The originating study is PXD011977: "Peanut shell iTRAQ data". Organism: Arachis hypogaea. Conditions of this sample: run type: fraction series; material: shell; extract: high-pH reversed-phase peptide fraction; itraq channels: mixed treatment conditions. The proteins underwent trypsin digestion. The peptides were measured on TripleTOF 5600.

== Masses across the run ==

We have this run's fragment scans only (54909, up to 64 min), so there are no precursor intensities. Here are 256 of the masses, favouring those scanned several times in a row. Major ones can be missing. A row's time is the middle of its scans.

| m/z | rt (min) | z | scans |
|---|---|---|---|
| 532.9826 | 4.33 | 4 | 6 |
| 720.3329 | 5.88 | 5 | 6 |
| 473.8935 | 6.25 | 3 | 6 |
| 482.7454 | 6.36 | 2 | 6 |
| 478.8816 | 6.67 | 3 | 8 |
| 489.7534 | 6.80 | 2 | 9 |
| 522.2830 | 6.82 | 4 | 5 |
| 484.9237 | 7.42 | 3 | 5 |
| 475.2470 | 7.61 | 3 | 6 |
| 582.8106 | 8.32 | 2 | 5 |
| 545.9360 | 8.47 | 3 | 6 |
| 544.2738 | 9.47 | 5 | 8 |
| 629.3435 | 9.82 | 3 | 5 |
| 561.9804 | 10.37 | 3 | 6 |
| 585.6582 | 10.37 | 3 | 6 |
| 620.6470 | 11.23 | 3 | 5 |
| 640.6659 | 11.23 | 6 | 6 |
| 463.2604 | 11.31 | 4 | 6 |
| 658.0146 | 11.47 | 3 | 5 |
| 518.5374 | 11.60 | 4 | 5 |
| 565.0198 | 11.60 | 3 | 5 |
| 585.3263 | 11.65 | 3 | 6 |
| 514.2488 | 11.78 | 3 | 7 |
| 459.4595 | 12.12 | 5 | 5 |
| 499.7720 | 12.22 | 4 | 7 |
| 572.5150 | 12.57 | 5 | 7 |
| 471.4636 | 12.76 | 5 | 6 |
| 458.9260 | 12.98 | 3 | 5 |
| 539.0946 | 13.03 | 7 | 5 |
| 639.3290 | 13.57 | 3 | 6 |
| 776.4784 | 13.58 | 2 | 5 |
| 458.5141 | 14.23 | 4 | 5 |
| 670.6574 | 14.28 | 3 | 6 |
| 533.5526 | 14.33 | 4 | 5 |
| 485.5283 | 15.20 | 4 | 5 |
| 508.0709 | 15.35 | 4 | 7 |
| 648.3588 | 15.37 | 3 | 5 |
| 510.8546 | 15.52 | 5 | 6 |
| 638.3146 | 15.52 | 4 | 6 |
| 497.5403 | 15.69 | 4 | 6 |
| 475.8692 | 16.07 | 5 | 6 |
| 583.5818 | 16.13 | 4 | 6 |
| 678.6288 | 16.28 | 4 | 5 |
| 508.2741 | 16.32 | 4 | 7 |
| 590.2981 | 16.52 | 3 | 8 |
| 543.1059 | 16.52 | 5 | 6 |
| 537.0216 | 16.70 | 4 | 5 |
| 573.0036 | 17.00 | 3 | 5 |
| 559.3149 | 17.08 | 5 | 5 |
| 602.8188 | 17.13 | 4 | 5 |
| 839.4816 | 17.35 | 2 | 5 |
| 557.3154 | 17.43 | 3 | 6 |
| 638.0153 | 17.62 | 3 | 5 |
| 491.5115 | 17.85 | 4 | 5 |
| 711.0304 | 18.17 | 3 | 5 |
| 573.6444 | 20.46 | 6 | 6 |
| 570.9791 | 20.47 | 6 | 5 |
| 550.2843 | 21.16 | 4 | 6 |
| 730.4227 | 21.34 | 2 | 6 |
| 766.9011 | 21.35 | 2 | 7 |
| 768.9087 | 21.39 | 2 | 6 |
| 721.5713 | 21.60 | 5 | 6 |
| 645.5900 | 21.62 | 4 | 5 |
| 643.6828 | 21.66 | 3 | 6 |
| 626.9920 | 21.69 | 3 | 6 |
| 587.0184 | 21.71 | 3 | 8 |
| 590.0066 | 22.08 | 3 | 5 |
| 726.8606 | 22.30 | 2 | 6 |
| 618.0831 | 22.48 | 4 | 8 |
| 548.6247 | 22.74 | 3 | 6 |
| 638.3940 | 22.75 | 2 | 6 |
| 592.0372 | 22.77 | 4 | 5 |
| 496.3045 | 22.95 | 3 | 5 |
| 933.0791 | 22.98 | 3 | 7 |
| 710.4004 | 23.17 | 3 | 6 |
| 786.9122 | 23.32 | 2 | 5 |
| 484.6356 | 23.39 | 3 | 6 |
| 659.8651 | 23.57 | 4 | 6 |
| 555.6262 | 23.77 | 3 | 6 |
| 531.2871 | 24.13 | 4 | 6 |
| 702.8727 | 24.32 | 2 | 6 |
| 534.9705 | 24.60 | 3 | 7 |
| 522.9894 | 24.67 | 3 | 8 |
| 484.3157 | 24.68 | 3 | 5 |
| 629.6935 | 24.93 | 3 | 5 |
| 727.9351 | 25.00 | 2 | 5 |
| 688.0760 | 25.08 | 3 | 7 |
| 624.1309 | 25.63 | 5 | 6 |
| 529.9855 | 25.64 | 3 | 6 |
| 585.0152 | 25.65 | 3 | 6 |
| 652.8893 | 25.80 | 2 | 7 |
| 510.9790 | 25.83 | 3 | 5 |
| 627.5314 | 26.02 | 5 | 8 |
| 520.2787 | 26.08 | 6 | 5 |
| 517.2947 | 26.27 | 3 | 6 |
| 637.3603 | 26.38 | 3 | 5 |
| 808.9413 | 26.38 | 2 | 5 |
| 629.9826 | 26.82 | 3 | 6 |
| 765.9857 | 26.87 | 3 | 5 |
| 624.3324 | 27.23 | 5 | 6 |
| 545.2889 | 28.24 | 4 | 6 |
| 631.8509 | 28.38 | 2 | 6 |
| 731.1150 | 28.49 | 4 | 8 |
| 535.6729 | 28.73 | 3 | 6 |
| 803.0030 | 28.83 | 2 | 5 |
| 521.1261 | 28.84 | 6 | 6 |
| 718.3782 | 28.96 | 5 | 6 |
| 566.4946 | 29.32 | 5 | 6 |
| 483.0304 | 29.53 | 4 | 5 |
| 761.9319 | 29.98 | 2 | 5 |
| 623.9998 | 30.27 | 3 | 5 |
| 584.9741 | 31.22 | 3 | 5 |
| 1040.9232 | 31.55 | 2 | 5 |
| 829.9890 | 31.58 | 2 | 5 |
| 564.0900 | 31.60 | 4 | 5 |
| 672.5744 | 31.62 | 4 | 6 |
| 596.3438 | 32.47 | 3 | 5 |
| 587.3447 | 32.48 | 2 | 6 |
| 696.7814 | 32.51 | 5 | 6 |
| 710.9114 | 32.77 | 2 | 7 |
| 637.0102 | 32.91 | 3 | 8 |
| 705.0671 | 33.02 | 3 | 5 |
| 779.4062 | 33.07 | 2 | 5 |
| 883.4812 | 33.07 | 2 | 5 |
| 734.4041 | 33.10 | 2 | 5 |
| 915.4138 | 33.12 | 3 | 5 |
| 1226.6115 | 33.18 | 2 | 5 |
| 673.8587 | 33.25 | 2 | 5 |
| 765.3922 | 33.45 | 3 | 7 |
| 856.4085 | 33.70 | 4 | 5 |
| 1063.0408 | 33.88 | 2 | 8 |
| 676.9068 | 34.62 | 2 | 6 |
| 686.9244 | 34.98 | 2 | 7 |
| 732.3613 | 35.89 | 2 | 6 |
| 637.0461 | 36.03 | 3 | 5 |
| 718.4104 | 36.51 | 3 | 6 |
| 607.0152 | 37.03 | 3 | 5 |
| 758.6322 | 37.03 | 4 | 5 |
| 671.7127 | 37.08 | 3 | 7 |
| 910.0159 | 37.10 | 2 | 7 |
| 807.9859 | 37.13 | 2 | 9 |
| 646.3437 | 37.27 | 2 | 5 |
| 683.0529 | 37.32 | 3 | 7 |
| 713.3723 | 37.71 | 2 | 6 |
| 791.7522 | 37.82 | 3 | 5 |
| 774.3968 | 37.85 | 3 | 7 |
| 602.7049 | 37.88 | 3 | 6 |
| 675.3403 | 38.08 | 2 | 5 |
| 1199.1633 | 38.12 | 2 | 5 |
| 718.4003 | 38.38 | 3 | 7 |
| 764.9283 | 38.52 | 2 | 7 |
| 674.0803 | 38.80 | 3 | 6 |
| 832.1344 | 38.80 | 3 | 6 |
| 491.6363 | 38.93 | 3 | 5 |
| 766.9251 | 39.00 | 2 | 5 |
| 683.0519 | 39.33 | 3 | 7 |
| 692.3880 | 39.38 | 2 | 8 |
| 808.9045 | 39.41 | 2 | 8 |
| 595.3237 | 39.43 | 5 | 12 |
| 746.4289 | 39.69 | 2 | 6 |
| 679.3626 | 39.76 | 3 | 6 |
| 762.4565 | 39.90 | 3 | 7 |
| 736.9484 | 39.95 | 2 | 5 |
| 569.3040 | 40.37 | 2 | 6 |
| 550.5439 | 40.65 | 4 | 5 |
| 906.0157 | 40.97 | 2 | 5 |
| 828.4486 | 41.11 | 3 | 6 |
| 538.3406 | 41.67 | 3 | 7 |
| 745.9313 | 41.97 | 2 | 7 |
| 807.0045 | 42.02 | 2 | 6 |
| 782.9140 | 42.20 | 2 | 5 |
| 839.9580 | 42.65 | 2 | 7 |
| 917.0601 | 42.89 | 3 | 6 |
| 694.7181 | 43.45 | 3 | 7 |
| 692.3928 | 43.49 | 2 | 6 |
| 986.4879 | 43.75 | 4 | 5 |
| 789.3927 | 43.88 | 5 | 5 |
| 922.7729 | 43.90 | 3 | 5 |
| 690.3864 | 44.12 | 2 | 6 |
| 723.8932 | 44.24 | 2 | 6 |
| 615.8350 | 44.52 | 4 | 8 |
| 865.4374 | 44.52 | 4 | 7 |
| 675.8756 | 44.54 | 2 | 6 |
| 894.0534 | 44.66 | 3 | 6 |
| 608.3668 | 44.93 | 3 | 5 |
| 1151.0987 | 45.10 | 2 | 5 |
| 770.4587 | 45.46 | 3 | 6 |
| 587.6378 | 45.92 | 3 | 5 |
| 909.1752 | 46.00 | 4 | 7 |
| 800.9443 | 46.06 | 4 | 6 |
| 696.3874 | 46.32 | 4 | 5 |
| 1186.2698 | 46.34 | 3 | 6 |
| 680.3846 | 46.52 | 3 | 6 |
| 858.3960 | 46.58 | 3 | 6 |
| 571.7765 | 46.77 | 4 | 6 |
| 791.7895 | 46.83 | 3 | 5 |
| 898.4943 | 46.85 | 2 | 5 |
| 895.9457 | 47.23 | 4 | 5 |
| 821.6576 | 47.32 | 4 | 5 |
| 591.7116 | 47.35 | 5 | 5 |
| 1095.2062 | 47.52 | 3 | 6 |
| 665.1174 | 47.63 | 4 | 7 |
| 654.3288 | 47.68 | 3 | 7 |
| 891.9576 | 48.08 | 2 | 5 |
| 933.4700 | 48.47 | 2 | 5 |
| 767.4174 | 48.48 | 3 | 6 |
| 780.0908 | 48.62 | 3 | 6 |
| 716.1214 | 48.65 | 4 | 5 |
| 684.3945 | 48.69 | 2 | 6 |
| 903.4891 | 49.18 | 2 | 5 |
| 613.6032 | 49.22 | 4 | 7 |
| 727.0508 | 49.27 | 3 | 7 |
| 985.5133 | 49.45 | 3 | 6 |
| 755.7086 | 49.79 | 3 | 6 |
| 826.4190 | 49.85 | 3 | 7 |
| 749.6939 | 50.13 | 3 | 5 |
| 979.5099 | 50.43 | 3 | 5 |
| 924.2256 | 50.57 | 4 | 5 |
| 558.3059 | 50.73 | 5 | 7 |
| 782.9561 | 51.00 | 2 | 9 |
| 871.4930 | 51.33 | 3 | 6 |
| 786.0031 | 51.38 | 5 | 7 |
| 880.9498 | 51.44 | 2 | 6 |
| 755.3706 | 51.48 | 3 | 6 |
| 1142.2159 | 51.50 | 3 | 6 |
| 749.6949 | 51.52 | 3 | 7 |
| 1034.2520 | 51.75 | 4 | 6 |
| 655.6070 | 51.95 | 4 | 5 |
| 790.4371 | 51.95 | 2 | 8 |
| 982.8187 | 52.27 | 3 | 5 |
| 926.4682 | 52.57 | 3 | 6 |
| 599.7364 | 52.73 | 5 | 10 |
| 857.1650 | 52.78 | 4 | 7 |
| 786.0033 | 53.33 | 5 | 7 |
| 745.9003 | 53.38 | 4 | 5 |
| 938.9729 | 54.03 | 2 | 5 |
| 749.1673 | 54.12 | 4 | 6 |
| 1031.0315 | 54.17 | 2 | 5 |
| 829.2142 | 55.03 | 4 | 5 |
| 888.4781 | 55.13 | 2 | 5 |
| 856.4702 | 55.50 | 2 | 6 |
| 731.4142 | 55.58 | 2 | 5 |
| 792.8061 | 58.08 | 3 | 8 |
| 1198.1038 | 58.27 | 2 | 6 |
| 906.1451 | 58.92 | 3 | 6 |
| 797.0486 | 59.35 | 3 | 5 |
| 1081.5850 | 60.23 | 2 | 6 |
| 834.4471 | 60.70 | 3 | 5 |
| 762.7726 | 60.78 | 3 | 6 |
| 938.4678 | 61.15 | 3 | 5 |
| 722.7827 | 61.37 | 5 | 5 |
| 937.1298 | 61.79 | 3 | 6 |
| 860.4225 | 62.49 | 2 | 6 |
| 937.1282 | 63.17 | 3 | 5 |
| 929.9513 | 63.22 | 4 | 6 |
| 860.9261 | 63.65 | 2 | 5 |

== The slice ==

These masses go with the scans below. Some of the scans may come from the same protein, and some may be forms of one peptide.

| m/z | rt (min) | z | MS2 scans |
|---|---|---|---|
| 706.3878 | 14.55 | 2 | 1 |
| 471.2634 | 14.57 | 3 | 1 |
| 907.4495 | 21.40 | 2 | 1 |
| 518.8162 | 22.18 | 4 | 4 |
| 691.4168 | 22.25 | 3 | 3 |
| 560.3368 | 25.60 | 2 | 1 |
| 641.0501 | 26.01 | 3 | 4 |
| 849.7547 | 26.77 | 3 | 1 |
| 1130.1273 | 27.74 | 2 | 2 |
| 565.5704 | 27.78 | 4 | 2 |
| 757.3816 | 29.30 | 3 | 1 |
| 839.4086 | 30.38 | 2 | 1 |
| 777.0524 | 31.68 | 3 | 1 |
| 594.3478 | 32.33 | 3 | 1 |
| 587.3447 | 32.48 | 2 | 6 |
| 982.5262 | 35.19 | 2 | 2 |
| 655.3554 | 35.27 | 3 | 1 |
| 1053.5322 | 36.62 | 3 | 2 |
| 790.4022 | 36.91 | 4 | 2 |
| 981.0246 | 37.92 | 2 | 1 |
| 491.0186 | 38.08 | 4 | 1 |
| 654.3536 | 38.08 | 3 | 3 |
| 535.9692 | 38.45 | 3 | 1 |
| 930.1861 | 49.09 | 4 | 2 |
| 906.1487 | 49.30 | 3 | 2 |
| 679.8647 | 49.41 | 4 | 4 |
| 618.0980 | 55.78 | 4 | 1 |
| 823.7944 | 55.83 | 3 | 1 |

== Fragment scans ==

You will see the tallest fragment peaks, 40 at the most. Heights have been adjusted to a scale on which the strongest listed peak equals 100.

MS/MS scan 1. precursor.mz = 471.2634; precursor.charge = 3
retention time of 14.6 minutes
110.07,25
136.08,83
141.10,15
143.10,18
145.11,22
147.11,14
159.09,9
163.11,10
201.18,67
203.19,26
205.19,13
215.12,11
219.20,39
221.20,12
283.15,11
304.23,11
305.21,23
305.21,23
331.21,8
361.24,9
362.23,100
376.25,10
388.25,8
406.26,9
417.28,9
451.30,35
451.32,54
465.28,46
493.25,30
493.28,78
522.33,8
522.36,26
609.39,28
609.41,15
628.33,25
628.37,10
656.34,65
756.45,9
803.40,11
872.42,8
Peptide call: [+304.2054]-GMYFSAK[+304.2054] 0.99
Source protein: Malic enzyme (Ahy_B02g058031, A0A445ADN6)
Labelled peaks: 136.08: imm Y, 305.21: whole tag, 362.23: b(1)+, 451.32: y(1)+, 465.28: a(2)+, 493.28: b(2)+, 522.36: y(2)+, 609.39: y(3)+, 628.33: a(3)+, 656.34: b(3)+, 756.45: y(4)+, 803.40: b(4)+, 872.42: b(5)-H2O+

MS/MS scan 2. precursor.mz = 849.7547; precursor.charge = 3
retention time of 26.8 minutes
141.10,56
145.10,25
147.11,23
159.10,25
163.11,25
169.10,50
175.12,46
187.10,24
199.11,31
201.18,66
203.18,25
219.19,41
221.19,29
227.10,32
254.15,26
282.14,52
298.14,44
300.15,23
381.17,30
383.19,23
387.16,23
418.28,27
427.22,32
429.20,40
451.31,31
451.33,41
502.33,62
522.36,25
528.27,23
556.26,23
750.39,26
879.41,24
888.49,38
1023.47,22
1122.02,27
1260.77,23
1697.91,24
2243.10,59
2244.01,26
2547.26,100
Peptide call: [+304.2054]-SGWDEYGIAYGRPSSDITIR 0.60; alternatively something unlisted 0.40
Source protein: a variant or close relative of Pectate lyase superfamily protein domain-containing protein (Ahy_B04g071427, A0A444ZKR6), if the peptide is right
Labelled peaks: 502.33: y(4)+, 750.39: b(4)+, 879.41: b(5)+, 888.49: y(8)+, 1023.47: b(16)++, 1122.02: b(18)-NH3++, 2547.26: prec+

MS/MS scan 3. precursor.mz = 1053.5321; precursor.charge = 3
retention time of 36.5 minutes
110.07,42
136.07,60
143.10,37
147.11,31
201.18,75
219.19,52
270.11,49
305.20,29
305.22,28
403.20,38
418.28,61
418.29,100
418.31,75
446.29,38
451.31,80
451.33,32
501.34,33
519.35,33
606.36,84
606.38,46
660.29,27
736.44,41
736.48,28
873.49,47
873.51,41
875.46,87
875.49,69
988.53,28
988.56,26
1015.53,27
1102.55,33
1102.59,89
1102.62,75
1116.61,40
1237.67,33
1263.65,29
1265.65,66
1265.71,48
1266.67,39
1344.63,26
Peptide call: [+304.2054]-LTSPGDLNYPSFAVEFGADHGEVK[+304.2054] 0.99
Source protein: Subtilisin-like protease SBT1.4 (Ahy_A09g045403, A0A445BMB0)
Labelled peaks: 110.07: imm H, 136.07: imm Y, 403.20: PSFA internal, 418.29: b(1)+, 451.31: y(1)+, 501.34: b(2)-H2O+, 519.35: b(2)+, 606.38: b(3)+, 660.29: PGDLNY internal, 736.44: y(4)+, 873.51: y(5)+, 875.49: b(6)+, 988.53: y(6)+, 988.56: b(7)+, 1102.59: b(8)+, 1116.61: y(8)+, 1237.67: a(9)+, 1263.65: y(9)+, 1265.65: b(9)+

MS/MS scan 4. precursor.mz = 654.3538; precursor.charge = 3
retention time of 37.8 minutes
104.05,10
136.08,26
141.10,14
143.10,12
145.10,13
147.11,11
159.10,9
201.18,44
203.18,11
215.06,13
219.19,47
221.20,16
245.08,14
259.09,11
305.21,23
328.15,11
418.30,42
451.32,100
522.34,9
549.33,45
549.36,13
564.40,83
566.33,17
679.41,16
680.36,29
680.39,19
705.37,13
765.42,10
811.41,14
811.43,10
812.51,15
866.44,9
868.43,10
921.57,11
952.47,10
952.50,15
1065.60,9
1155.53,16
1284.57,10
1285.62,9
Peptide call: [+304.2054]-LMMMGTADEIIK[+304.2054] 0.99
Source protein: ubiquitinyl hydrolase 1 (Ahy_B09g095109, A0A444XDQ6)
Labelled peaks: 104.05: imm M, 305.21: whole tag, 418.30: b(1)+, 451.32: y(1)+, 549.33: b(2)+, 564.40: y(2)+, 680.39: b(3)+, 811.41: b(4)+, 868.43: b(5)+, 921.57: y(5)+, 1155.53: b(8)+, 1284.57: b(9)+

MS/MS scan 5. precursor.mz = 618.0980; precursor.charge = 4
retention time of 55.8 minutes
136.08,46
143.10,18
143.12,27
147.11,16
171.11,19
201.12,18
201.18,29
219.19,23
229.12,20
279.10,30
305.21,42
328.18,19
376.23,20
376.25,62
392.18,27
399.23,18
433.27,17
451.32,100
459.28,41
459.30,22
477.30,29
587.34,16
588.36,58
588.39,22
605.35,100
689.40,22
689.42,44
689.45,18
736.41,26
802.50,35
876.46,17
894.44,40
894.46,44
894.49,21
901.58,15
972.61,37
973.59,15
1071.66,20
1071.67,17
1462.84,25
Peptide call: [+304.2054]-ATQMTGIYDLVAVLTHK[+304.2054] 0.99
Source protein: ubiquitinyl hydrolase 1 (Ahy_B09g095109, A0A444XDQ6)
Labelled peaks: 136.08: imm Y, 171.11: GI internal, 201.12: DL-CO internal, 229.12: DL internal, 279.10: YD internal, 305.21: whole tag, 328.18: DLV internal, 376.25: b(1)+, 392.18: IYD internal, 451.32: y(1)+, 459.28: b(2)-H2O+, 477.30: b(2)+, 587.34: b(3)-H2O+, 605.35: b(3)+, 689.42: y(3)+, 736.41: b(4)+, 802.50: y(4)+, 876.46: b(6)-H2O+, 894.46: b(6)+, 901.58: y(5)+, 972.61: y(6)+, 1071.67: y(7)+, 1462.84: y(10)+

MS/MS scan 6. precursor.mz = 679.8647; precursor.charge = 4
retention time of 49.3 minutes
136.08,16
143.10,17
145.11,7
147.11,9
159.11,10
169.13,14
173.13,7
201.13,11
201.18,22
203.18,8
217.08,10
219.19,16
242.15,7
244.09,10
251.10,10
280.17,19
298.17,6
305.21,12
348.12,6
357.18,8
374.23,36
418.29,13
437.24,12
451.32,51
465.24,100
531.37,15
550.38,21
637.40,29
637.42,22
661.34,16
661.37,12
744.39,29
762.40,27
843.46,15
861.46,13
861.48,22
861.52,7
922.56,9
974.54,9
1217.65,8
Peptide call: [+304.2054]-C[+57.0215]PVTVLQDYSEVVN[+0.9840]GISVK[+304.2054] 0.95
Source protein: Uncharacterized protein (Ahy_B05g074262, A0A444YYD4)
Labelled peaks: 136.08: imm Y, 217.08: SE internal, 242.15: LQ internal, 244.09: QD internal, 251.10: YS internal, 280.17: PVT-H2O internal, 298.17: PVT internal, 357.18: LQD internal, 437.24: a(1)+, 451.32: y(1)+, 465.24: b(1)+, 550.38: y(2)+, 637.42: y(3)+, 661.37: b(3)+, 744.39: b(4)-H2O+, 762.40: b(4)+, 843.46: b(5)-H2O+, 861.48: b(5)+, 922.56: y(6)+, 1217.65: b(8)+

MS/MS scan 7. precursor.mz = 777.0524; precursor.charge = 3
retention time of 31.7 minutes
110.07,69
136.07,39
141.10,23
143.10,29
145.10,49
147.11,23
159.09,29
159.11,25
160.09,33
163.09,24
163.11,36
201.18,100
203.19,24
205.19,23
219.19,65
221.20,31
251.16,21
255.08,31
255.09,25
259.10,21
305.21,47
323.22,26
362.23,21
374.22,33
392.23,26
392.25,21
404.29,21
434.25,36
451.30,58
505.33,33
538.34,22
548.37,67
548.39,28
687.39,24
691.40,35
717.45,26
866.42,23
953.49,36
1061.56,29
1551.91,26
Peptide call: unidentified

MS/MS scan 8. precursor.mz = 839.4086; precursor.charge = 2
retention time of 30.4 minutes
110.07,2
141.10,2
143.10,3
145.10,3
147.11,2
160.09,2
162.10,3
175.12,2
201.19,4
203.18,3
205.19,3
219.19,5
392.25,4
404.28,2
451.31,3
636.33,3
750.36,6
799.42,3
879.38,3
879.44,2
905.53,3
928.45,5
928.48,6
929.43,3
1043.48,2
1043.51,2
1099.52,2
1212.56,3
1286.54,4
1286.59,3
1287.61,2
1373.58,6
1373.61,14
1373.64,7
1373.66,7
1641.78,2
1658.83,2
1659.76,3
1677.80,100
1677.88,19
Peptide call: [+304.2054]-SGWDEYGISFGR 0.65; alternatively something unlisted 0.35
Labelled peaks: 175.12: y(1)+, 392.25: b(1)+, 750.36: b(4)+, 799.42: y(7)+, 928.45: y(8)+, 1043.48: y(9)+, 1286.59: y(11)+

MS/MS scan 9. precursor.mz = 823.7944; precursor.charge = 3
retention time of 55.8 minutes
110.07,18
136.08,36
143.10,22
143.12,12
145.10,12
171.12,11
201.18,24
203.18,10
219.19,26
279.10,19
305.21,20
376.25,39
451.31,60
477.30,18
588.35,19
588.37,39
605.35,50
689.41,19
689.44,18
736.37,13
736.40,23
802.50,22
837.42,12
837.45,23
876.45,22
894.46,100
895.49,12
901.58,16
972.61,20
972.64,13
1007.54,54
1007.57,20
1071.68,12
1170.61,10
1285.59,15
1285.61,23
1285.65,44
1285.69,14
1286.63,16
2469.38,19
Same neutral mass as scan 5, in a different charge state and at about the same time. Shared peaks include that scan's b(4)+, b(6)+, y(1)+, y(3)+, y(4)+, y(5)+, y(6)+ and y(7)+.
Peptide call: [+304.2054]-ATQMTGIYDLVAVLTHK[+304.2054] 0.99
Source protein: ubiquitinyl hydrolase 1 (Ahy_B09g095109, A0A444XDQ6)
Labelled peaks: 110.07: imm H, 136.08: imm Y, 305.21: whole tag, 376.25: b(1)+, 451.31: y(1)+, 477.30: b(2)+, 588.37: y(2)+, 605.35: b(3)+, 689.41: y(3)+, 736.40: b(4)+, 802.50: y(4)+, 837.45: b(5)+, 876.45: b(6)-H2O+, 894.46: b(6)+, 901.58: y(5)+, 972.61: y(6)+, 1007.54: b(7)+, 1071.68: y(7)+, 1170.61: b(8)+, 1285.65: b(9)+, 2469.38: prec+

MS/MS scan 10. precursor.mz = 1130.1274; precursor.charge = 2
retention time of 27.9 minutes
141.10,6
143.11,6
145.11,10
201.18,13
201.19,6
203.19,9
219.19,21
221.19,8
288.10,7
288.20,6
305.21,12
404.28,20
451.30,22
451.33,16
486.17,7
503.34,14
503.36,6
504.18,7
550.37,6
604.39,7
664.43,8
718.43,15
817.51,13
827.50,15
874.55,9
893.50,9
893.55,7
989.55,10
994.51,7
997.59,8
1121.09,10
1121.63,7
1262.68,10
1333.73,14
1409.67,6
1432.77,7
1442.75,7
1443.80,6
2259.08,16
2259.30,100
Peptide call: [+304.2054]-VVTNVGSSVDAVYNVK[+304.2054] 0.99
Source protein: Subtilisin-like protease SBT1.4 (Ahy_A09g045403, A0A445BMB0)
Labelled peaks: 305.21: whole tag, 404.28: b(1)+, 503.34: b(2)+, 604.39: b(3)+, 664.43: y(3)+, 718.43: b(4)+, 817.51: b(5)+, 827.50: y(4)+, 874.55: b(6)+, 997.59: y(6)+, 1121.63: prec-NH3++, 1262.68: b(10)+, 1333.73: b(11)+, 1432.77: b(12)+, 1442.75: y(11)+

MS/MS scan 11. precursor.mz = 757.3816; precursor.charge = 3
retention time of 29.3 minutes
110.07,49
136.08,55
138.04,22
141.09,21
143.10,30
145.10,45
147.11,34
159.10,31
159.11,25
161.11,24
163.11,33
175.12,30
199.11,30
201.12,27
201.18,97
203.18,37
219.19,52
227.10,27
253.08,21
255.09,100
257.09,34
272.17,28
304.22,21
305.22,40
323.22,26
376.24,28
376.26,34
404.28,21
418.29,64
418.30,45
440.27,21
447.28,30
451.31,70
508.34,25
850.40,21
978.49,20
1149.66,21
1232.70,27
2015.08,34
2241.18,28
Peptide call: not identified

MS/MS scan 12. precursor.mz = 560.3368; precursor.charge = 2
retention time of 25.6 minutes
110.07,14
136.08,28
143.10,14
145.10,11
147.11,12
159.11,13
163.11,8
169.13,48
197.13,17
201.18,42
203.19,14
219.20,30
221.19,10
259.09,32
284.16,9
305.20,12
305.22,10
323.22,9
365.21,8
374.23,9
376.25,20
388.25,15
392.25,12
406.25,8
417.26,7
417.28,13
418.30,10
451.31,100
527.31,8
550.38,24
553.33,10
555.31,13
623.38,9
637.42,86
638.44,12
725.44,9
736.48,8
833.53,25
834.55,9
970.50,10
Peptide call: [+42.0106]-MIPVSVK[+304.2054] 0.85; alternatively something unlisted 0.15
Source protein: ubiquitinyl hydrolase 1 (Ahy_B09g095109, A0A444XDQ6)
Labelled peaks: 284.16: PVS internal, 417.28: y(5)++, 451.31: y(1)+, 550.38: y(2)+, 637.42: y(3)+, 736.48: y(4)+, 833.53: y(5)+

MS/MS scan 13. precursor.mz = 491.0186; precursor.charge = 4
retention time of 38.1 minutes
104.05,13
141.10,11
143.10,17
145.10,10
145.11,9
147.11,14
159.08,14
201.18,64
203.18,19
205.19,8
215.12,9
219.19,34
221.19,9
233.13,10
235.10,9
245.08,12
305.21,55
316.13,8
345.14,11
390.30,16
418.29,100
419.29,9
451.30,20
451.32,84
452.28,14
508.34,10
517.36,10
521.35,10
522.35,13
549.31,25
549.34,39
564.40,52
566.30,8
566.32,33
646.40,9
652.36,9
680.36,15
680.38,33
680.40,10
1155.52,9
Same neutral mass as scan 4, at another charge and at about the same time. The peaks in common include scan 4's b(1)+, b(2)+, b(3)+, y(1)+ and y(2)+.
Peptide call: [+304.2054]-LMMMGTADEIIK[+304.2054] 0.90
Source protein: ubiquitinyl hydrolase 1 (Ahy_B09g095109, A0A444XDQ6)
Labelled peaks: 104.05: imm M, 159.08: GT internal, 245.08: DE internal, 305.21: whole tag, 345.14: GTAD internal, 390.30: a(1)+, 418.29: b(1)+, 451.32: y(1)+, 452.28: y(5)-H2O++, 521.35: a(2)+, 549.34: b(2)+, 564.40: y(2)+, 680.38: b(3)+

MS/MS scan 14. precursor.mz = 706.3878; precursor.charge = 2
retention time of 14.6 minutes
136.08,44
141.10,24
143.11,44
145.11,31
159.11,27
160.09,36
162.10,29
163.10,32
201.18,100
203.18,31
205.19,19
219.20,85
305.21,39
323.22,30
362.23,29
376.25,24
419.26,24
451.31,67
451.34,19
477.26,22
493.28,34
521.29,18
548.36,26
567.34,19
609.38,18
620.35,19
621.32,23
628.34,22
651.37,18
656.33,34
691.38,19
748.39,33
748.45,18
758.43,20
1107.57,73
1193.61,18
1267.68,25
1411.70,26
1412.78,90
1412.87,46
Same neutral mass as scan 1, at another charge and at about the same time. The peaks in common include that scan's b(2)+, b(3)+ and y(3)+.
Peptide call: [+304.2054]-GMYFSAK[+304.2054] 0.85; alternatively something unlisted 0.15
Source protein: Malic enzyme (Ahy_B02g058031, A0A445ADN6)
Labelled peaks: 136.08: imm Y, 493.28: b(2)+, 609.38: y(3)+, 628.34: a(3)+, 656.33: b(3)+

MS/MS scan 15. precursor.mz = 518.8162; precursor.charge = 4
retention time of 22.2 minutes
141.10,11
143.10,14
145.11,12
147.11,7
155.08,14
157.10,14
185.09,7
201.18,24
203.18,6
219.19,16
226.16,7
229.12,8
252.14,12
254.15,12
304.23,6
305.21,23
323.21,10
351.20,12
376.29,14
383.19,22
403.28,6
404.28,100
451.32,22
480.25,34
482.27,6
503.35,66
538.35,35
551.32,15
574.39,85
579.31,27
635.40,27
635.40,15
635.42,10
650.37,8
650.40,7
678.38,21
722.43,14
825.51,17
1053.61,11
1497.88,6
Peptide call: [+304.2054]-VVAPPGVEVVVSPSK[+304.2054] 0.99
Source protein: Subtilisin-like protease SBT1.4 (Ahy_A09g045403, A0A445BMB0)
Labelled peaks: 229.12: VE internal, 252.14: PPG internal, 305.21: whole tag, 351.20: PPGV internal, 376.29: a(1)+, 383.19: PGVE internal, 404.28: b(1)+, 451.32: y(1)+, 480.25: PPGVE internal, 503.35: b(2)+, 538.35: y(2)+, 574.39: b(3)+, 579.31: PPGVEV internal, 635.40: y(3)+, 722.43: y(4)+, 825.51: b(6)+

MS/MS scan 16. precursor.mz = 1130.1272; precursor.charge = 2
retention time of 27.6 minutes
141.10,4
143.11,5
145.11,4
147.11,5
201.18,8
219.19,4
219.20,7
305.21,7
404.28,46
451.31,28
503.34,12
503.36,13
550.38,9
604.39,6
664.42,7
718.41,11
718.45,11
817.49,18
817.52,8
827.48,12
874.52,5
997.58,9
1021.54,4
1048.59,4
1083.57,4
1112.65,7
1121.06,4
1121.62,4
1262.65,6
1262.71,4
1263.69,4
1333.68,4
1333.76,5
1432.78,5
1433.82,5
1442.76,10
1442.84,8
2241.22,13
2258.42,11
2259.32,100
Same precursor as scan 10 and at about the same time. The peaks in common include that scan's b(1)+, b(3)+, b(5)+, b(12)+, y(3)+, y(4)+, y(6)+ and y(11)+.
Peptide call: [+304.2054]-VVTNVGSSVDAVYNVK[+304.2054] 0.99
Source protein: Subtilisin-like protease SBT1.4 (Ahy_A09g045403, A0A445BMB0)
Labelled peaks: 305.21: whole tag, 404.28: b(1)+, 451.31: y(1)+, 503.36: b(2)+, 550.38: y(2)+, 604.39: b(3)+, 664.42: y(3)+, 718.45: b(4)+, 817.52: b(5)+, 827.48: y(4)+, 874.52: b(6)+, 997.58: y(6)+, 1048.59: b(8)+, 1121.62: prec-NH3++, 1432.78: b(12)+, 1442.76: y(11)+

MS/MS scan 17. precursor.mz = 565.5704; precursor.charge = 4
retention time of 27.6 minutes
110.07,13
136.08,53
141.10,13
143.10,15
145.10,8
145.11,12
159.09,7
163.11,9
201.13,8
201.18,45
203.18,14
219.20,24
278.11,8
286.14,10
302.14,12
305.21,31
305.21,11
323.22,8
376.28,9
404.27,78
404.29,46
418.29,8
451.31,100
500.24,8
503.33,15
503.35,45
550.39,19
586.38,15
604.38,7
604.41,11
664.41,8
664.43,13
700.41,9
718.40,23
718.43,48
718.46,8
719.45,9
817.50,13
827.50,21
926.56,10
The same neutral mass as scan 10, in a different charge state and at about the same time. The peaks in common include that scan's b(1)+, b(2)+, b(3)+, b(4)+, b(5)+, y(3)+ and y(4)+.
Peptide call: [+304.2054]-VVTNVGSSVDAVYNVK[+304.2054] 0.99
Source protein: Subtilisin-like protease SBT1.4 (Ahy_A09g045403, A0A445BMB0)
Labelled peaks: 136.08: imm Y, 278.11: YN internal, 286.14: VDA internal, 305.21: whole tag, 376.28: a(1)+, 404.27: b(1)+, 451.31: y(1)+, 503.35: b(2)+, 550.39: y(2)+, 586.38: b(3)-H2O+, 604.41: b(3)+, 664.43: y(3)+, 718.43: b(4)+, 817.50: b(5)+, 827.50: y(4)+, 926.56: y(5)+

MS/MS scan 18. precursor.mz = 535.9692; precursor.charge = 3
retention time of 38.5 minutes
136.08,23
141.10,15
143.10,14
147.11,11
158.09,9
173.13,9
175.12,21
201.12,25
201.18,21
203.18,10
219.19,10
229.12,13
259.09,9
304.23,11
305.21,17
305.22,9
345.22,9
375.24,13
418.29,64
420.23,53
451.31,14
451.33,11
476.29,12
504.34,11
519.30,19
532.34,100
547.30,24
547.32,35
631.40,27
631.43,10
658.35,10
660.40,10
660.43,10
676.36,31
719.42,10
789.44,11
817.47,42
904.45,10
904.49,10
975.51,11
Peptide call: [+304.2054]-LNVADIEATLSR 0.99
Source protein: J domain-containing protein (Ahy_B06g085851, A0A444YVX1)
Labelled peaks: 158.09: y(1)-NH3+, 173.13: LS-CO internal, 175.12: y(1)+, 201.12: LS internal, 229.12: DI internal, 375.24: y(3)+, 418.29: b(1)+, 476.29: y(4)+, 504.34: a(2)+, 532.34: b(2)+, 547.32: y(5)+, 631.40: b(3)+, 658.35: y(6)-H2O+, 676.36: y(6)+, 789.44: y(7)+, 817.47: b(5)+, 904.49: y(8)+, 975.51: y(9)+

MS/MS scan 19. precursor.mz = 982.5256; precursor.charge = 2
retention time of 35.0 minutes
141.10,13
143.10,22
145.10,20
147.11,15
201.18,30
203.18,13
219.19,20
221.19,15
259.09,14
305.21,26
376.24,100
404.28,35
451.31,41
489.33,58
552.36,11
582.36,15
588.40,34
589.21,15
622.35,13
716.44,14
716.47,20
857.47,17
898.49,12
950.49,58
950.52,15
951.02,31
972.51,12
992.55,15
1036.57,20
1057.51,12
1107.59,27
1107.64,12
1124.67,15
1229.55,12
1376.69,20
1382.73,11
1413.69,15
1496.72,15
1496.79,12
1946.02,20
Peptide call: [+304.2054]-AIVQFEDFQMK[+304.2054] 0.99
Source protein: Malic enzyme (Ahy_B02g058031, A0A445ADN6)
Labelled peaks: 305.21: whole tag, 376.24: b(1)+, 451.31: y(1)+, 489.33: b(2)+, 582.36: y(2)+, 588.40: b(3)+, 716.47: b(4)+, 857.47: y(4)+, 972.51: y(5)+, 992.55: b(6)+, 1107.59: b(7)+, 1376.69: y(8)+, 1382.73: b(9)+, 1496.72: b(10)-NH3+

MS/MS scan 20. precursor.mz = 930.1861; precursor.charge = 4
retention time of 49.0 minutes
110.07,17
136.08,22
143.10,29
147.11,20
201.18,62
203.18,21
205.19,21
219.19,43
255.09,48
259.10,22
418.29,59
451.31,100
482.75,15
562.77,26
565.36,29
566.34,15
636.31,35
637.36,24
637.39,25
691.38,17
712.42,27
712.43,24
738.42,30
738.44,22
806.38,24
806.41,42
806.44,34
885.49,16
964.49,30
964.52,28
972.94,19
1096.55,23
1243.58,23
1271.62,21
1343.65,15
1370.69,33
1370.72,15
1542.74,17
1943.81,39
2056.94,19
Peptide call: [+304.2054]-LFFHDC[+57.0215]FVN[+0.9840]GC[+57.0215]DGSILLDDTSNFTGEK[+304.2054] 0.70; alternatively [+304.2054]-LFFHDC[+57.0215]FVNGC[+57.0215]DGSILLDDTSN[+0.9840]FTGEK[+304.2054] 0.05; alternatively something unlisted 0.25
Source protein: Peroxidase (Ahy_A10g048712, A0A445B5N9), if the peptide is right
Labelled peaks, assuming the first: 110.07: imm H, 418.29: b(1)+, 451.31: y(1)+, 562.77: b(6)++, 565.36: b(2)+, 636.31: b(7)++, 637.39: y(3)+, 712.43: b(3)+, 738.42: y(4)+, 885.49: y(5)+, 964.52: b(5)+, 1271.62: b(7)+, 1370.69: b(8)+, 1542.74: b(10)+, 1943.81: b(14)-H2O+, 2056.94: b(15)-H2O+

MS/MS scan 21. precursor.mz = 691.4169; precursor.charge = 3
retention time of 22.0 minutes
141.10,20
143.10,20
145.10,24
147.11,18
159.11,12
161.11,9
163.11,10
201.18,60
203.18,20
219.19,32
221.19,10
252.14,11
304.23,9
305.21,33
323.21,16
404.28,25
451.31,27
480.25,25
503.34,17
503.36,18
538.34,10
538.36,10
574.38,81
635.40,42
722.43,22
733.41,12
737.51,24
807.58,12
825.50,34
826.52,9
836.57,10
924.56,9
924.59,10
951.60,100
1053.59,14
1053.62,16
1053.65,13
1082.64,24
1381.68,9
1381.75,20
Same neutral mass as scan 15, at another charge and at about the same time. Shared peaks include that scan's b(1)+, b(2)+, b(3)+, b(6)+, y(1)+, y(2)+, y(3)+ and y(4)+.
Peptide call: [+304.2054]-VVAPPGVEVVVSPSK[+304.2054] 0.99
Source protein: Subtilisin-like protease SBT1.4 (Ahy_A09g045403, A0A445BMB0)
Labelled peaks: 404.28: b(1)+, 451.31: y(1)+, 503.34: b(2)+, 538.34: y(2)+, 574.38: b(3)+, 635.40: y(3)+, 722.43: y(4)+, 825.50: b(6)+, 924.59: b(7)+, 1053.62: b(8)+

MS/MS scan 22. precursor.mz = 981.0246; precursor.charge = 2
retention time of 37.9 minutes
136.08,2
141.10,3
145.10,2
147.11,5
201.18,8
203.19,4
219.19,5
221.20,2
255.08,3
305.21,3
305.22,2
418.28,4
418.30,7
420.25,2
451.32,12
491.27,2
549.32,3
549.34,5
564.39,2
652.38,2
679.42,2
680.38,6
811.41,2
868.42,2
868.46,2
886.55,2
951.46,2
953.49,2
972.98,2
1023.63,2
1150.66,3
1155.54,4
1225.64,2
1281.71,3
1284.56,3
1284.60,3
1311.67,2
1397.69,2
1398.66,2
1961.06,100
The same neutral mass as scan 4, at another charge and at about the same time. The peaks in common include scan 4's b(1)+, b(2)+, b(3)+, b(4)+, b(8)+ and y(1)+.
Peptide call: [+304.2054]-LMMMGTADEIIK[+304.2054] 0.99
Source protein: ubiquitinyl hydrolase 1 (Ahy_B09g095109, A0A444XDQ6)
Labelled peaks: 418.30: b(1)+, 451.32: y(1)+, 549.34: b(2)+, 652.38: a(3)+, 680.38: b(3)+, 811.41: b(4)+, 1150.66: y(8)+, 1155.54: b(8)+, 1281.71: y(9)+, 1284.60: b(9)+, 1397.69: b(10)+

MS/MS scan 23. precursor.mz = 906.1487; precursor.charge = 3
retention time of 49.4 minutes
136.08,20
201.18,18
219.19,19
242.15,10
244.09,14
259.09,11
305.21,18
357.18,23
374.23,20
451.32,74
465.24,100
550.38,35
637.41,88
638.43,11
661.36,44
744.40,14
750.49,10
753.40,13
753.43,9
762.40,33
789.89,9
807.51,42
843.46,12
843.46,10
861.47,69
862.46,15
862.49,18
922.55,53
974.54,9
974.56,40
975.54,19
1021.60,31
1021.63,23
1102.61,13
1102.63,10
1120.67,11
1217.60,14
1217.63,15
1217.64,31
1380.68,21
The same neutral mass as scan 6, at another charge and at about the same time. Recurring here: that scan's b(3)+, b(4)+, b(5)+, b(8)+, y(1)+, y(2)+, y(3)+ and y(6)+.
Peptide call: [+304.2054]-C[+57.0215]PVTVLQDYSEVVN[+0.9840]GISVK[+304.2054] 0.99
Source protein: Uncharacterized protein (Ahy_B05g074262, A0A444YYD4)
Labelled peaks: 136.08: imm Y, 242.15: LQ internal, 244.09: QD internal, 305.21: whole tag, 357.18: LQD internal, 451.32: y(1)+, 465.24: b(1)+, 550.38: y(2)+, 637.41: y(3)+, 661.36: b(3)+, 744.40: b(4)-H2O+, 750.49: y(4)+, 762.40: b(4)+, 807.51: y(5)+, 843.46: b(5)-H2O+, 861.47: b(5)+, 922.55: y(6)+, 974.56: b(6)+, 1021.63: y(7)+, 1102.63: b(7)+, 1120.67: y(8)+, 1217.64: b(8)+, 1380.68: b(9)+

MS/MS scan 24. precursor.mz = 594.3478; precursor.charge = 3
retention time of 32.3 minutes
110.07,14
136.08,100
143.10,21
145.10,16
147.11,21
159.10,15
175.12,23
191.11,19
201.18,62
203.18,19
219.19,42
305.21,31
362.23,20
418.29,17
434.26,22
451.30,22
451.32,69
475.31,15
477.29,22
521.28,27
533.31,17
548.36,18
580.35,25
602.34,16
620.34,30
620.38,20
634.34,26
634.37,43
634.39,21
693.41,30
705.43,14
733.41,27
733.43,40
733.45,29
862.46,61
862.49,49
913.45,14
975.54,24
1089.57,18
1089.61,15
Peptide call: [+304.2054]-ESLVELINQK[+304.2054] 0.98
Source protein: 5'-nucleotidase domain-containing protein (Ahy_A01g000554, A0A445EKR7)
Labelled peaks: 434.26: b(1)+, 451.32: y(1)+, 521.28: b(2)+, 634.37: b(3)+, 693.41: y(3)+, 733.45: b(4)+, 862.49: b(5)+

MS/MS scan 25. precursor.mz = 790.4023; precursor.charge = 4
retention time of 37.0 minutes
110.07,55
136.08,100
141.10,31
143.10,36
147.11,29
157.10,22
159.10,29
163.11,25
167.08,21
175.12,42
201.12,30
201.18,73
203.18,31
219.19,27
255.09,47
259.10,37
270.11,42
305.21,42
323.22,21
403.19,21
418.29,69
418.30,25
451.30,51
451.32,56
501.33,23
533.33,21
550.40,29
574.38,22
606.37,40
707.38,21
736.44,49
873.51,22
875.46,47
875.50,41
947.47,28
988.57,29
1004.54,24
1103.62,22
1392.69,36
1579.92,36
The same neutral mass as scan 3, in a different charge state. Recurring here: scan 3's b(1)+, b(3)+, b(7)+, y(1)+, y(4)+ and y(5)+.
Peptide call: [+304.2054]-LTSPGDLNYPSFAVEFGADHGEVK[+304.2054] 0.90
Source protein: Subtilisin-like protease SBT1.4 (Ahy_A09g045403, A0A445BMB0)
Labelled peaks: 110.07: imm H, 136.08: imm Y, 418.30: b(1)+, 451.32: y(1)+, 501.33: b(2)-H2O+, 550.40: y(2)+, 606.37: b(3)+, 736.44: y(4)+, 873.51: y(5)+, 947.47: y(15)++, 988.57: b(7)+, 1392.69: y(10)+

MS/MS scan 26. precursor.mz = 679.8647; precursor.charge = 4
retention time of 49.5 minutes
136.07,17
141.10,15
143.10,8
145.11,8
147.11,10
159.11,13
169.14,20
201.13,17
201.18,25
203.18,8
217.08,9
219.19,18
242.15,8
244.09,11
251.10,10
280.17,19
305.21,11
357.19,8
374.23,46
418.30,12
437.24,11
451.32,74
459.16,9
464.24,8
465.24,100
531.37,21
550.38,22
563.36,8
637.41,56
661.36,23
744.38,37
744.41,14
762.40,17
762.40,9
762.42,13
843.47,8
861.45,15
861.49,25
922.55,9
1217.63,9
The same precursor as scan 6 and at about the same time. Shared peaks include scan 6's b(3)+, b(4)+, b(5)+, b(8)+, y(1)+, y(2)+, y(3)+ and y(6)+.
Peptide call: [+304.2054]-C[+57.0215]PVTVLQDYSEVVN[+0.9840]GISVK[+304.2054] 0.95
Source protein: Uncharacterized protein (Ahy_B05g074262, A0A444YYD4)
Labelled peaks: 136.07: imm Y, 217.08: SE internal, 244.09: QD internal, 251.10: YS internal, 305.21: whole tag, 437.24: a(1)+, 451.32: y(1)+, 465.24: b(1)+, 550.38: y(2)+, 637.41: y(3)+, 661.36: b(3)+, 744.41: b(4)-H2O+, 762.40: b(4)+, 843.47: b(5)-H2O+, 861.49: b(5)+, 922.55: y(6)+, 1217.63: b(8)+

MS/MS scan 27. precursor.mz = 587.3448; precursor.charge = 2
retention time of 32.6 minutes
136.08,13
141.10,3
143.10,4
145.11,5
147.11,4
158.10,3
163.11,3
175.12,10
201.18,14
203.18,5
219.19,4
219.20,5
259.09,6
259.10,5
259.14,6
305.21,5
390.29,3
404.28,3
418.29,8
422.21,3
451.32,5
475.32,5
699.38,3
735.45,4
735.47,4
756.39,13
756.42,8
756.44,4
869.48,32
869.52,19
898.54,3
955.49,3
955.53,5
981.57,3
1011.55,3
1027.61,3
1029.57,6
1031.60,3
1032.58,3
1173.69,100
Peptide call: [+304.2054]-LGLFYTR 0.99
Source protein: TauD/TfdA-like domain-containing protein (Ahy_A07g036206, A0A445CFH3)
Labelled peaks: 136.08: imm Y, 158.10: y(1)-NH3+, 175.12: y(1)+, 259.14: y(2)-NH3+, 305.21: whole tag, 418.29: b(1)+, 422.21: y(3)-NH3+, 475.32: b(2)+, 699.38: y(5)+, 735.47: b(4)+, 756.39: y(6)+, 898.54: b(5)+, 981.57: b(6)-H2O+, 1173.69: prec+

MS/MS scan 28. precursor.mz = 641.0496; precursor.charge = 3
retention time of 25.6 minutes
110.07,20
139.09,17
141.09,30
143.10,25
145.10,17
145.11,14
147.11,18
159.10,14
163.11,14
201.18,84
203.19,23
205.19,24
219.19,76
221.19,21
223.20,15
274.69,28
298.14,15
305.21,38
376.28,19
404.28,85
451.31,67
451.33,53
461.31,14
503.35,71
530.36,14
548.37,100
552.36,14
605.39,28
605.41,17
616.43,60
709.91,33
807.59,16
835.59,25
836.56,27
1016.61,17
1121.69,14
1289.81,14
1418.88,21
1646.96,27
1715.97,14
Peptide call: [+304.2054]-VVILTDAATGQPK[+304.2054] 0.98
Source protein: RRM domain-containing protein (Ahy_A08g040332, A0A445BZL7)
Labelled peaks: 274.69: y(2)++, 376.28: a(1)+, 404.28: b(1)+, 451.31: y(1)+, 503.35: b(2)+, 530.36: y(2)-H2O+, 548.37: y(2)+, 616.43: b(3)+, 709.91: y(11)++, 1016.61: b(7)+

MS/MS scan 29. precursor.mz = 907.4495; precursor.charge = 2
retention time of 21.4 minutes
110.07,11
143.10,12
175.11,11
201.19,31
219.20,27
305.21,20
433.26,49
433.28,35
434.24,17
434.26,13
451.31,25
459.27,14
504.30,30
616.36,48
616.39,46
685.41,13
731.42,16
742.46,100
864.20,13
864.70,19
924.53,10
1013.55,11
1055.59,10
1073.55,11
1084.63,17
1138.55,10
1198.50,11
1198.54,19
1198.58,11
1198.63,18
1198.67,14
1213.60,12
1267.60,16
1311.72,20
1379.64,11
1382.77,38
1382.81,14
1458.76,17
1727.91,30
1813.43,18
Peptide call: [+304.2054]-ELEDEYN[+0.9840]ALIGSR 0.90
Source protein: 5'-nucleotidase domain-containing protein (Ahy_A01g000554, A0A445EKR7)
Labelled peaks: 434.26: b(1)+, 616.39: y(6)+, 731.42: y(7)+, 1138.55: y(10)+, 1267.60: y(11)+

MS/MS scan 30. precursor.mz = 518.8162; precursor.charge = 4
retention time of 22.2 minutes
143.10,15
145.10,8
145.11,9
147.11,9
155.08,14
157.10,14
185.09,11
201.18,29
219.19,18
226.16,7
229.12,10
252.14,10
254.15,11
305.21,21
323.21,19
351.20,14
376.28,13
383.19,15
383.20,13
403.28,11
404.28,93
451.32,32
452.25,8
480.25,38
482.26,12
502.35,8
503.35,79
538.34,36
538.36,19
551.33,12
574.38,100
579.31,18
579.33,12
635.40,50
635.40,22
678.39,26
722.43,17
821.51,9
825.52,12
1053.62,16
Same precursor as scan 15 and at about the same time. The peaks in common include that scan's b(1)+, b(2)+, b(3)+, b(6)+, y(1)+, y(2)+, y(3)+ and y(4)+.
Peptide call: [+304.2054]-VVAPPGVEVVVSPSK[+304.2054] 0.99
Source protein: Subtilisin-like protease SBT1.4 (Ahy_A09g045403, A0A445BMB0)
Labelled peaks: 305.21: whole tag, 351.20: PPGV internal, 376.28: a(1)+, 404.28: b(1)+, 451.32: y(1)+, 482.26: PGVEV internal, 503.35: b(2)+, 538.34: y(2)+, 574.38: b(3)+, 579.31: PPGVEV internal, 635.40: y(3)+, 722.43: y(4)+, 825.52: b(6)+, 1053.62: b(8)+

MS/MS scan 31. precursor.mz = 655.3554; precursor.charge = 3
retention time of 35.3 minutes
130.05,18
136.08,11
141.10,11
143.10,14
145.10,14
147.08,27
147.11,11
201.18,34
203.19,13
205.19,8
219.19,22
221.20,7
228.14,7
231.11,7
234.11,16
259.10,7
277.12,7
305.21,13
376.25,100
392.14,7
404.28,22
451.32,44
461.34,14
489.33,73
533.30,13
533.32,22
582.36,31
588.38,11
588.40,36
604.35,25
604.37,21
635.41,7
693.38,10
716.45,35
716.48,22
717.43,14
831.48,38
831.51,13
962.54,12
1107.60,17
Same neutral mass as scan 19, in a different charge state and at about the same time. The peaks in common include that scan's b(1)+, b(2)+, b(3)+, b(7)+, y(1)+ and y(2)+.
Peptide call: [+304.2054]-AIVQFEDFQMK[+304.2054] 0.99
Source protein: Malic enzyme (Ahy_B02g058031, A0A445ADN6)
Labelled peaks: 228.14: VQ internal, 305.21: whole tag, 376.25: b(1)+, 392.14: FED internal, 451.32: y(1)+, 461.34: a(2)+, 489.33: b(2)+, 582.36: y(2)+, 588.40: b(3)+, 693.38: y(3)-NH3+, 716.45: b(4)+, 1107.60: b(7)+

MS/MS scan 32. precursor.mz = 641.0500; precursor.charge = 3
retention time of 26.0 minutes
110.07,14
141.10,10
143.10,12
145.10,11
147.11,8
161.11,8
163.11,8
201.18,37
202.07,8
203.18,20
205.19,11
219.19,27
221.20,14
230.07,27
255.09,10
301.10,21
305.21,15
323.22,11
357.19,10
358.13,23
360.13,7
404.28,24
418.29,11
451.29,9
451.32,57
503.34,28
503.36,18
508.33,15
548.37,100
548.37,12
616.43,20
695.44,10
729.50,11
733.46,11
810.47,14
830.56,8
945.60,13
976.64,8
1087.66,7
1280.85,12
The same precursor as scan 28 and at about the same time. Shared peaks include that scan's b(1)+, b(3)+, y(1)+ and y(2)+.
Peptide call: [+304.2054]-VVILTDAATGQPK[+304.2054] 0.99
Source protein: RRM domain-containing protein (Ahy_A08g040332, A0A445BZL7)
Labelled peaks: 305.21: whole tag, 404.28: b(1)+, 451.32: y(1)+, 548.37: y(2)+, 616.43: b(3)+, 729.50: b(4)+, 733.46: y(4)+, 830.56: b(5)+, 945.60: b(6)+, 1087.66: b(8)+

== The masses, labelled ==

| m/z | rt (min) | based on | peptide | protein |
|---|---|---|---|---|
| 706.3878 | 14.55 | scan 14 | [+304.2054]-GMYFSAK[+304.2054] | Malic enzyme (A0A445ADN6) |
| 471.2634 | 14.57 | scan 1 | [+304.2054]-GMYFSAK[+304.2054] | Malic enzyme (A0A445ADN6) |
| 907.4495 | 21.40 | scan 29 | [+304.2054]-ELEDEYN[+0.9840]ALIGSR | 5'-nucleotidase domain-containing protein (A0A445EKR7) |
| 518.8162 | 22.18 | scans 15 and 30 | [+304.2054]-VVAPPGVEVVVSPSK[+304.2054] | Subtilisin-like protease SBT1.4 (A0A445BMB0) |
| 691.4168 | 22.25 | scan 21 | [+304.2054]-VVAPPGVEVVVSPSK[+304.2054] | Subtilisin-like protease SBT1.4 (A0A445BMB0) |
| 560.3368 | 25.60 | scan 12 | [+42.0106]-MIPVSVK[+304.2054] | ubiquitinyl hydrolase 1 (A0A444XDQ6) |
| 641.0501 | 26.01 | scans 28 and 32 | [+304.2054]-VVILTDAATGQPK[+304.2054] | RRM domain-containing protein (A0A445BZL7) |
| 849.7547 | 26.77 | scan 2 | [+304.2054]-SGWDEYGIAYGRPSSDITIR (uncertain) | a variant or close relative of Pectate lyase superfamily protein domain-containing protein (A0A444ZKR6), if the peptide is right |
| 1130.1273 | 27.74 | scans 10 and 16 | [+304.2054]-VVTNVGSSVDAVYNVK[+304.2054] | Subtilisin-like protease SBT1.4 (A0A445BMB0) |
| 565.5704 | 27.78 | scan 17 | [+304.2054]-VVTNVGSSVDAVYNVK[+304.2054] | Subtilisin-like protease SBT1.4 (A0A445BMB0) |
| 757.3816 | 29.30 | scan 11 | unknown | - |
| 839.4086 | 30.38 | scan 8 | [+304.2054]-SGWDEYGISFGR (uncertain) | - |
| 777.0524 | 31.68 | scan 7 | unknown | - |
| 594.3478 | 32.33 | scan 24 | [+304.2054]-ESLVELINQK[+304.2054] | 5'-nucleotidase domain-containing protein (A0A445EKR7) |
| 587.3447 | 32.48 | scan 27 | [+304.2054]-LGLFYTR | TauD/TfdA-like domain-containing protein (A0A445CFH3) |
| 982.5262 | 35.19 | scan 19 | [+304.2054]-AIVQFEDFQMK[+304.2054] | Malic enzyme (A0A445ADN6) |
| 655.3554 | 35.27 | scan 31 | [+304.2054]-AIVQFEDFQMK[+304.2054] | Malic enzyme (A0A445ADN6) |
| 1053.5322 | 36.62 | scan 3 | [+304.2054]-LTSPGDLNYPSFAVEFGADHGEVK[+304.2054] | Subtilisin-like protease SBT1.4 (A0A445BMB0) |
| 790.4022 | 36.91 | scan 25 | [+304.2054]-LTSPGDLNYPSFAVEFGADHGEVK[+304.2054] | Subtilisin-like protease SBT1.4 (A0A445BMB0) |
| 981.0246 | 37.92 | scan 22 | [+304.2054]-LMMMGTADEIIK[+304.2054] | ubiquitinyl hydrolase 1 (A0A444XDQ6) |
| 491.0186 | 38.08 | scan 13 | [+304.2054]-LMMMGTADEIIK[+304.2054] | ubiquitinyl hydrolase 1 (A0A444XDQ6) |
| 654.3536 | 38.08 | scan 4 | [+304.2054]-LMMMGTADEIIK[+304.2054] | ubiquitinyl hydrolase 1 (A0A444XDQ6) |
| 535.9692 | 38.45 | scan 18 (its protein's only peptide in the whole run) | [+304.2054]-LNVADIEATLSR | J domain-containing protein (A0A444YVX1) (rests on one peptide) |
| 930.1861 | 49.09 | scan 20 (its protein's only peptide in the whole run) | [+304.2054]-LFFHDC[+57.0215]FVN[+0.9840]GC[+57.0215]DGSILLDDTSNFTGEK[+304.2054] (uncertain) | Peroxidase (A0A445B5N9), if the peptide is right (rests on one peptide) |
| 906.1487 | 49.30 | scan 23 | [+304.2054]-C[+57.0215]PVTVLQDYSEVVN[+0.9840]GISVK[+304.2054] | Uncharacterized protein (A0A444YYD4) |
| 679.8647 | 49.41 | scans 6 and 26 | [+304.2054]-C[+57.0215]PVTVLQDYSEVVN[+0.9840]GISVK[+304.2054] | Uncharacterized protein (A0A444YYD4) |
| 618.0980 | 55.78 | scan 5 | [+304.2054]-ATQMTGIYDLVAVLTHK[+304.2054] | ubiquitinyl hydrolase 1 (A0A444XDQ6) |
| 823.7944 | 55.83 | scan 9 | [+304.2054]-ATQMTGIYDLVAVLTHK[+304.2054] | ubiquitinyl hydrolase 1 (A0A444XDQ6) |

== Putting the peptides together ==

- Scans 1, 14, 19 and 31: 2 peptides of Malic enzyme (Ahy_B02g058031, A0A445ADN6). These scans cover residues 150-156 and 267-277 of its 604 residues.
- Scans 3, 10, 15, 16, 17, 21, 25 and 30: 3 peptides of Subtilisin-like protease SBT1.4 (Ahy_A09g045403, A0A445BMB0). These scans cover residues 670-693 and 697-727 of its 783 residues.
- Scans 4, 5, 9, 12, 13 and 22: 3 peptides of ubiquitinyl hydrolase 1 (Ahy_B09g095109, A0A444XDQ6). These scans cover residues 1-7, 68-79 and 461-477 of its 1671 residues.
- Scans 24 and 29: 2 peptides of 5'-nucleotidase domain-containing protein (Ahy_A01g000554, A0A445EKR7). These scans cover residues 471-483 and 487-496 of its 627 residues.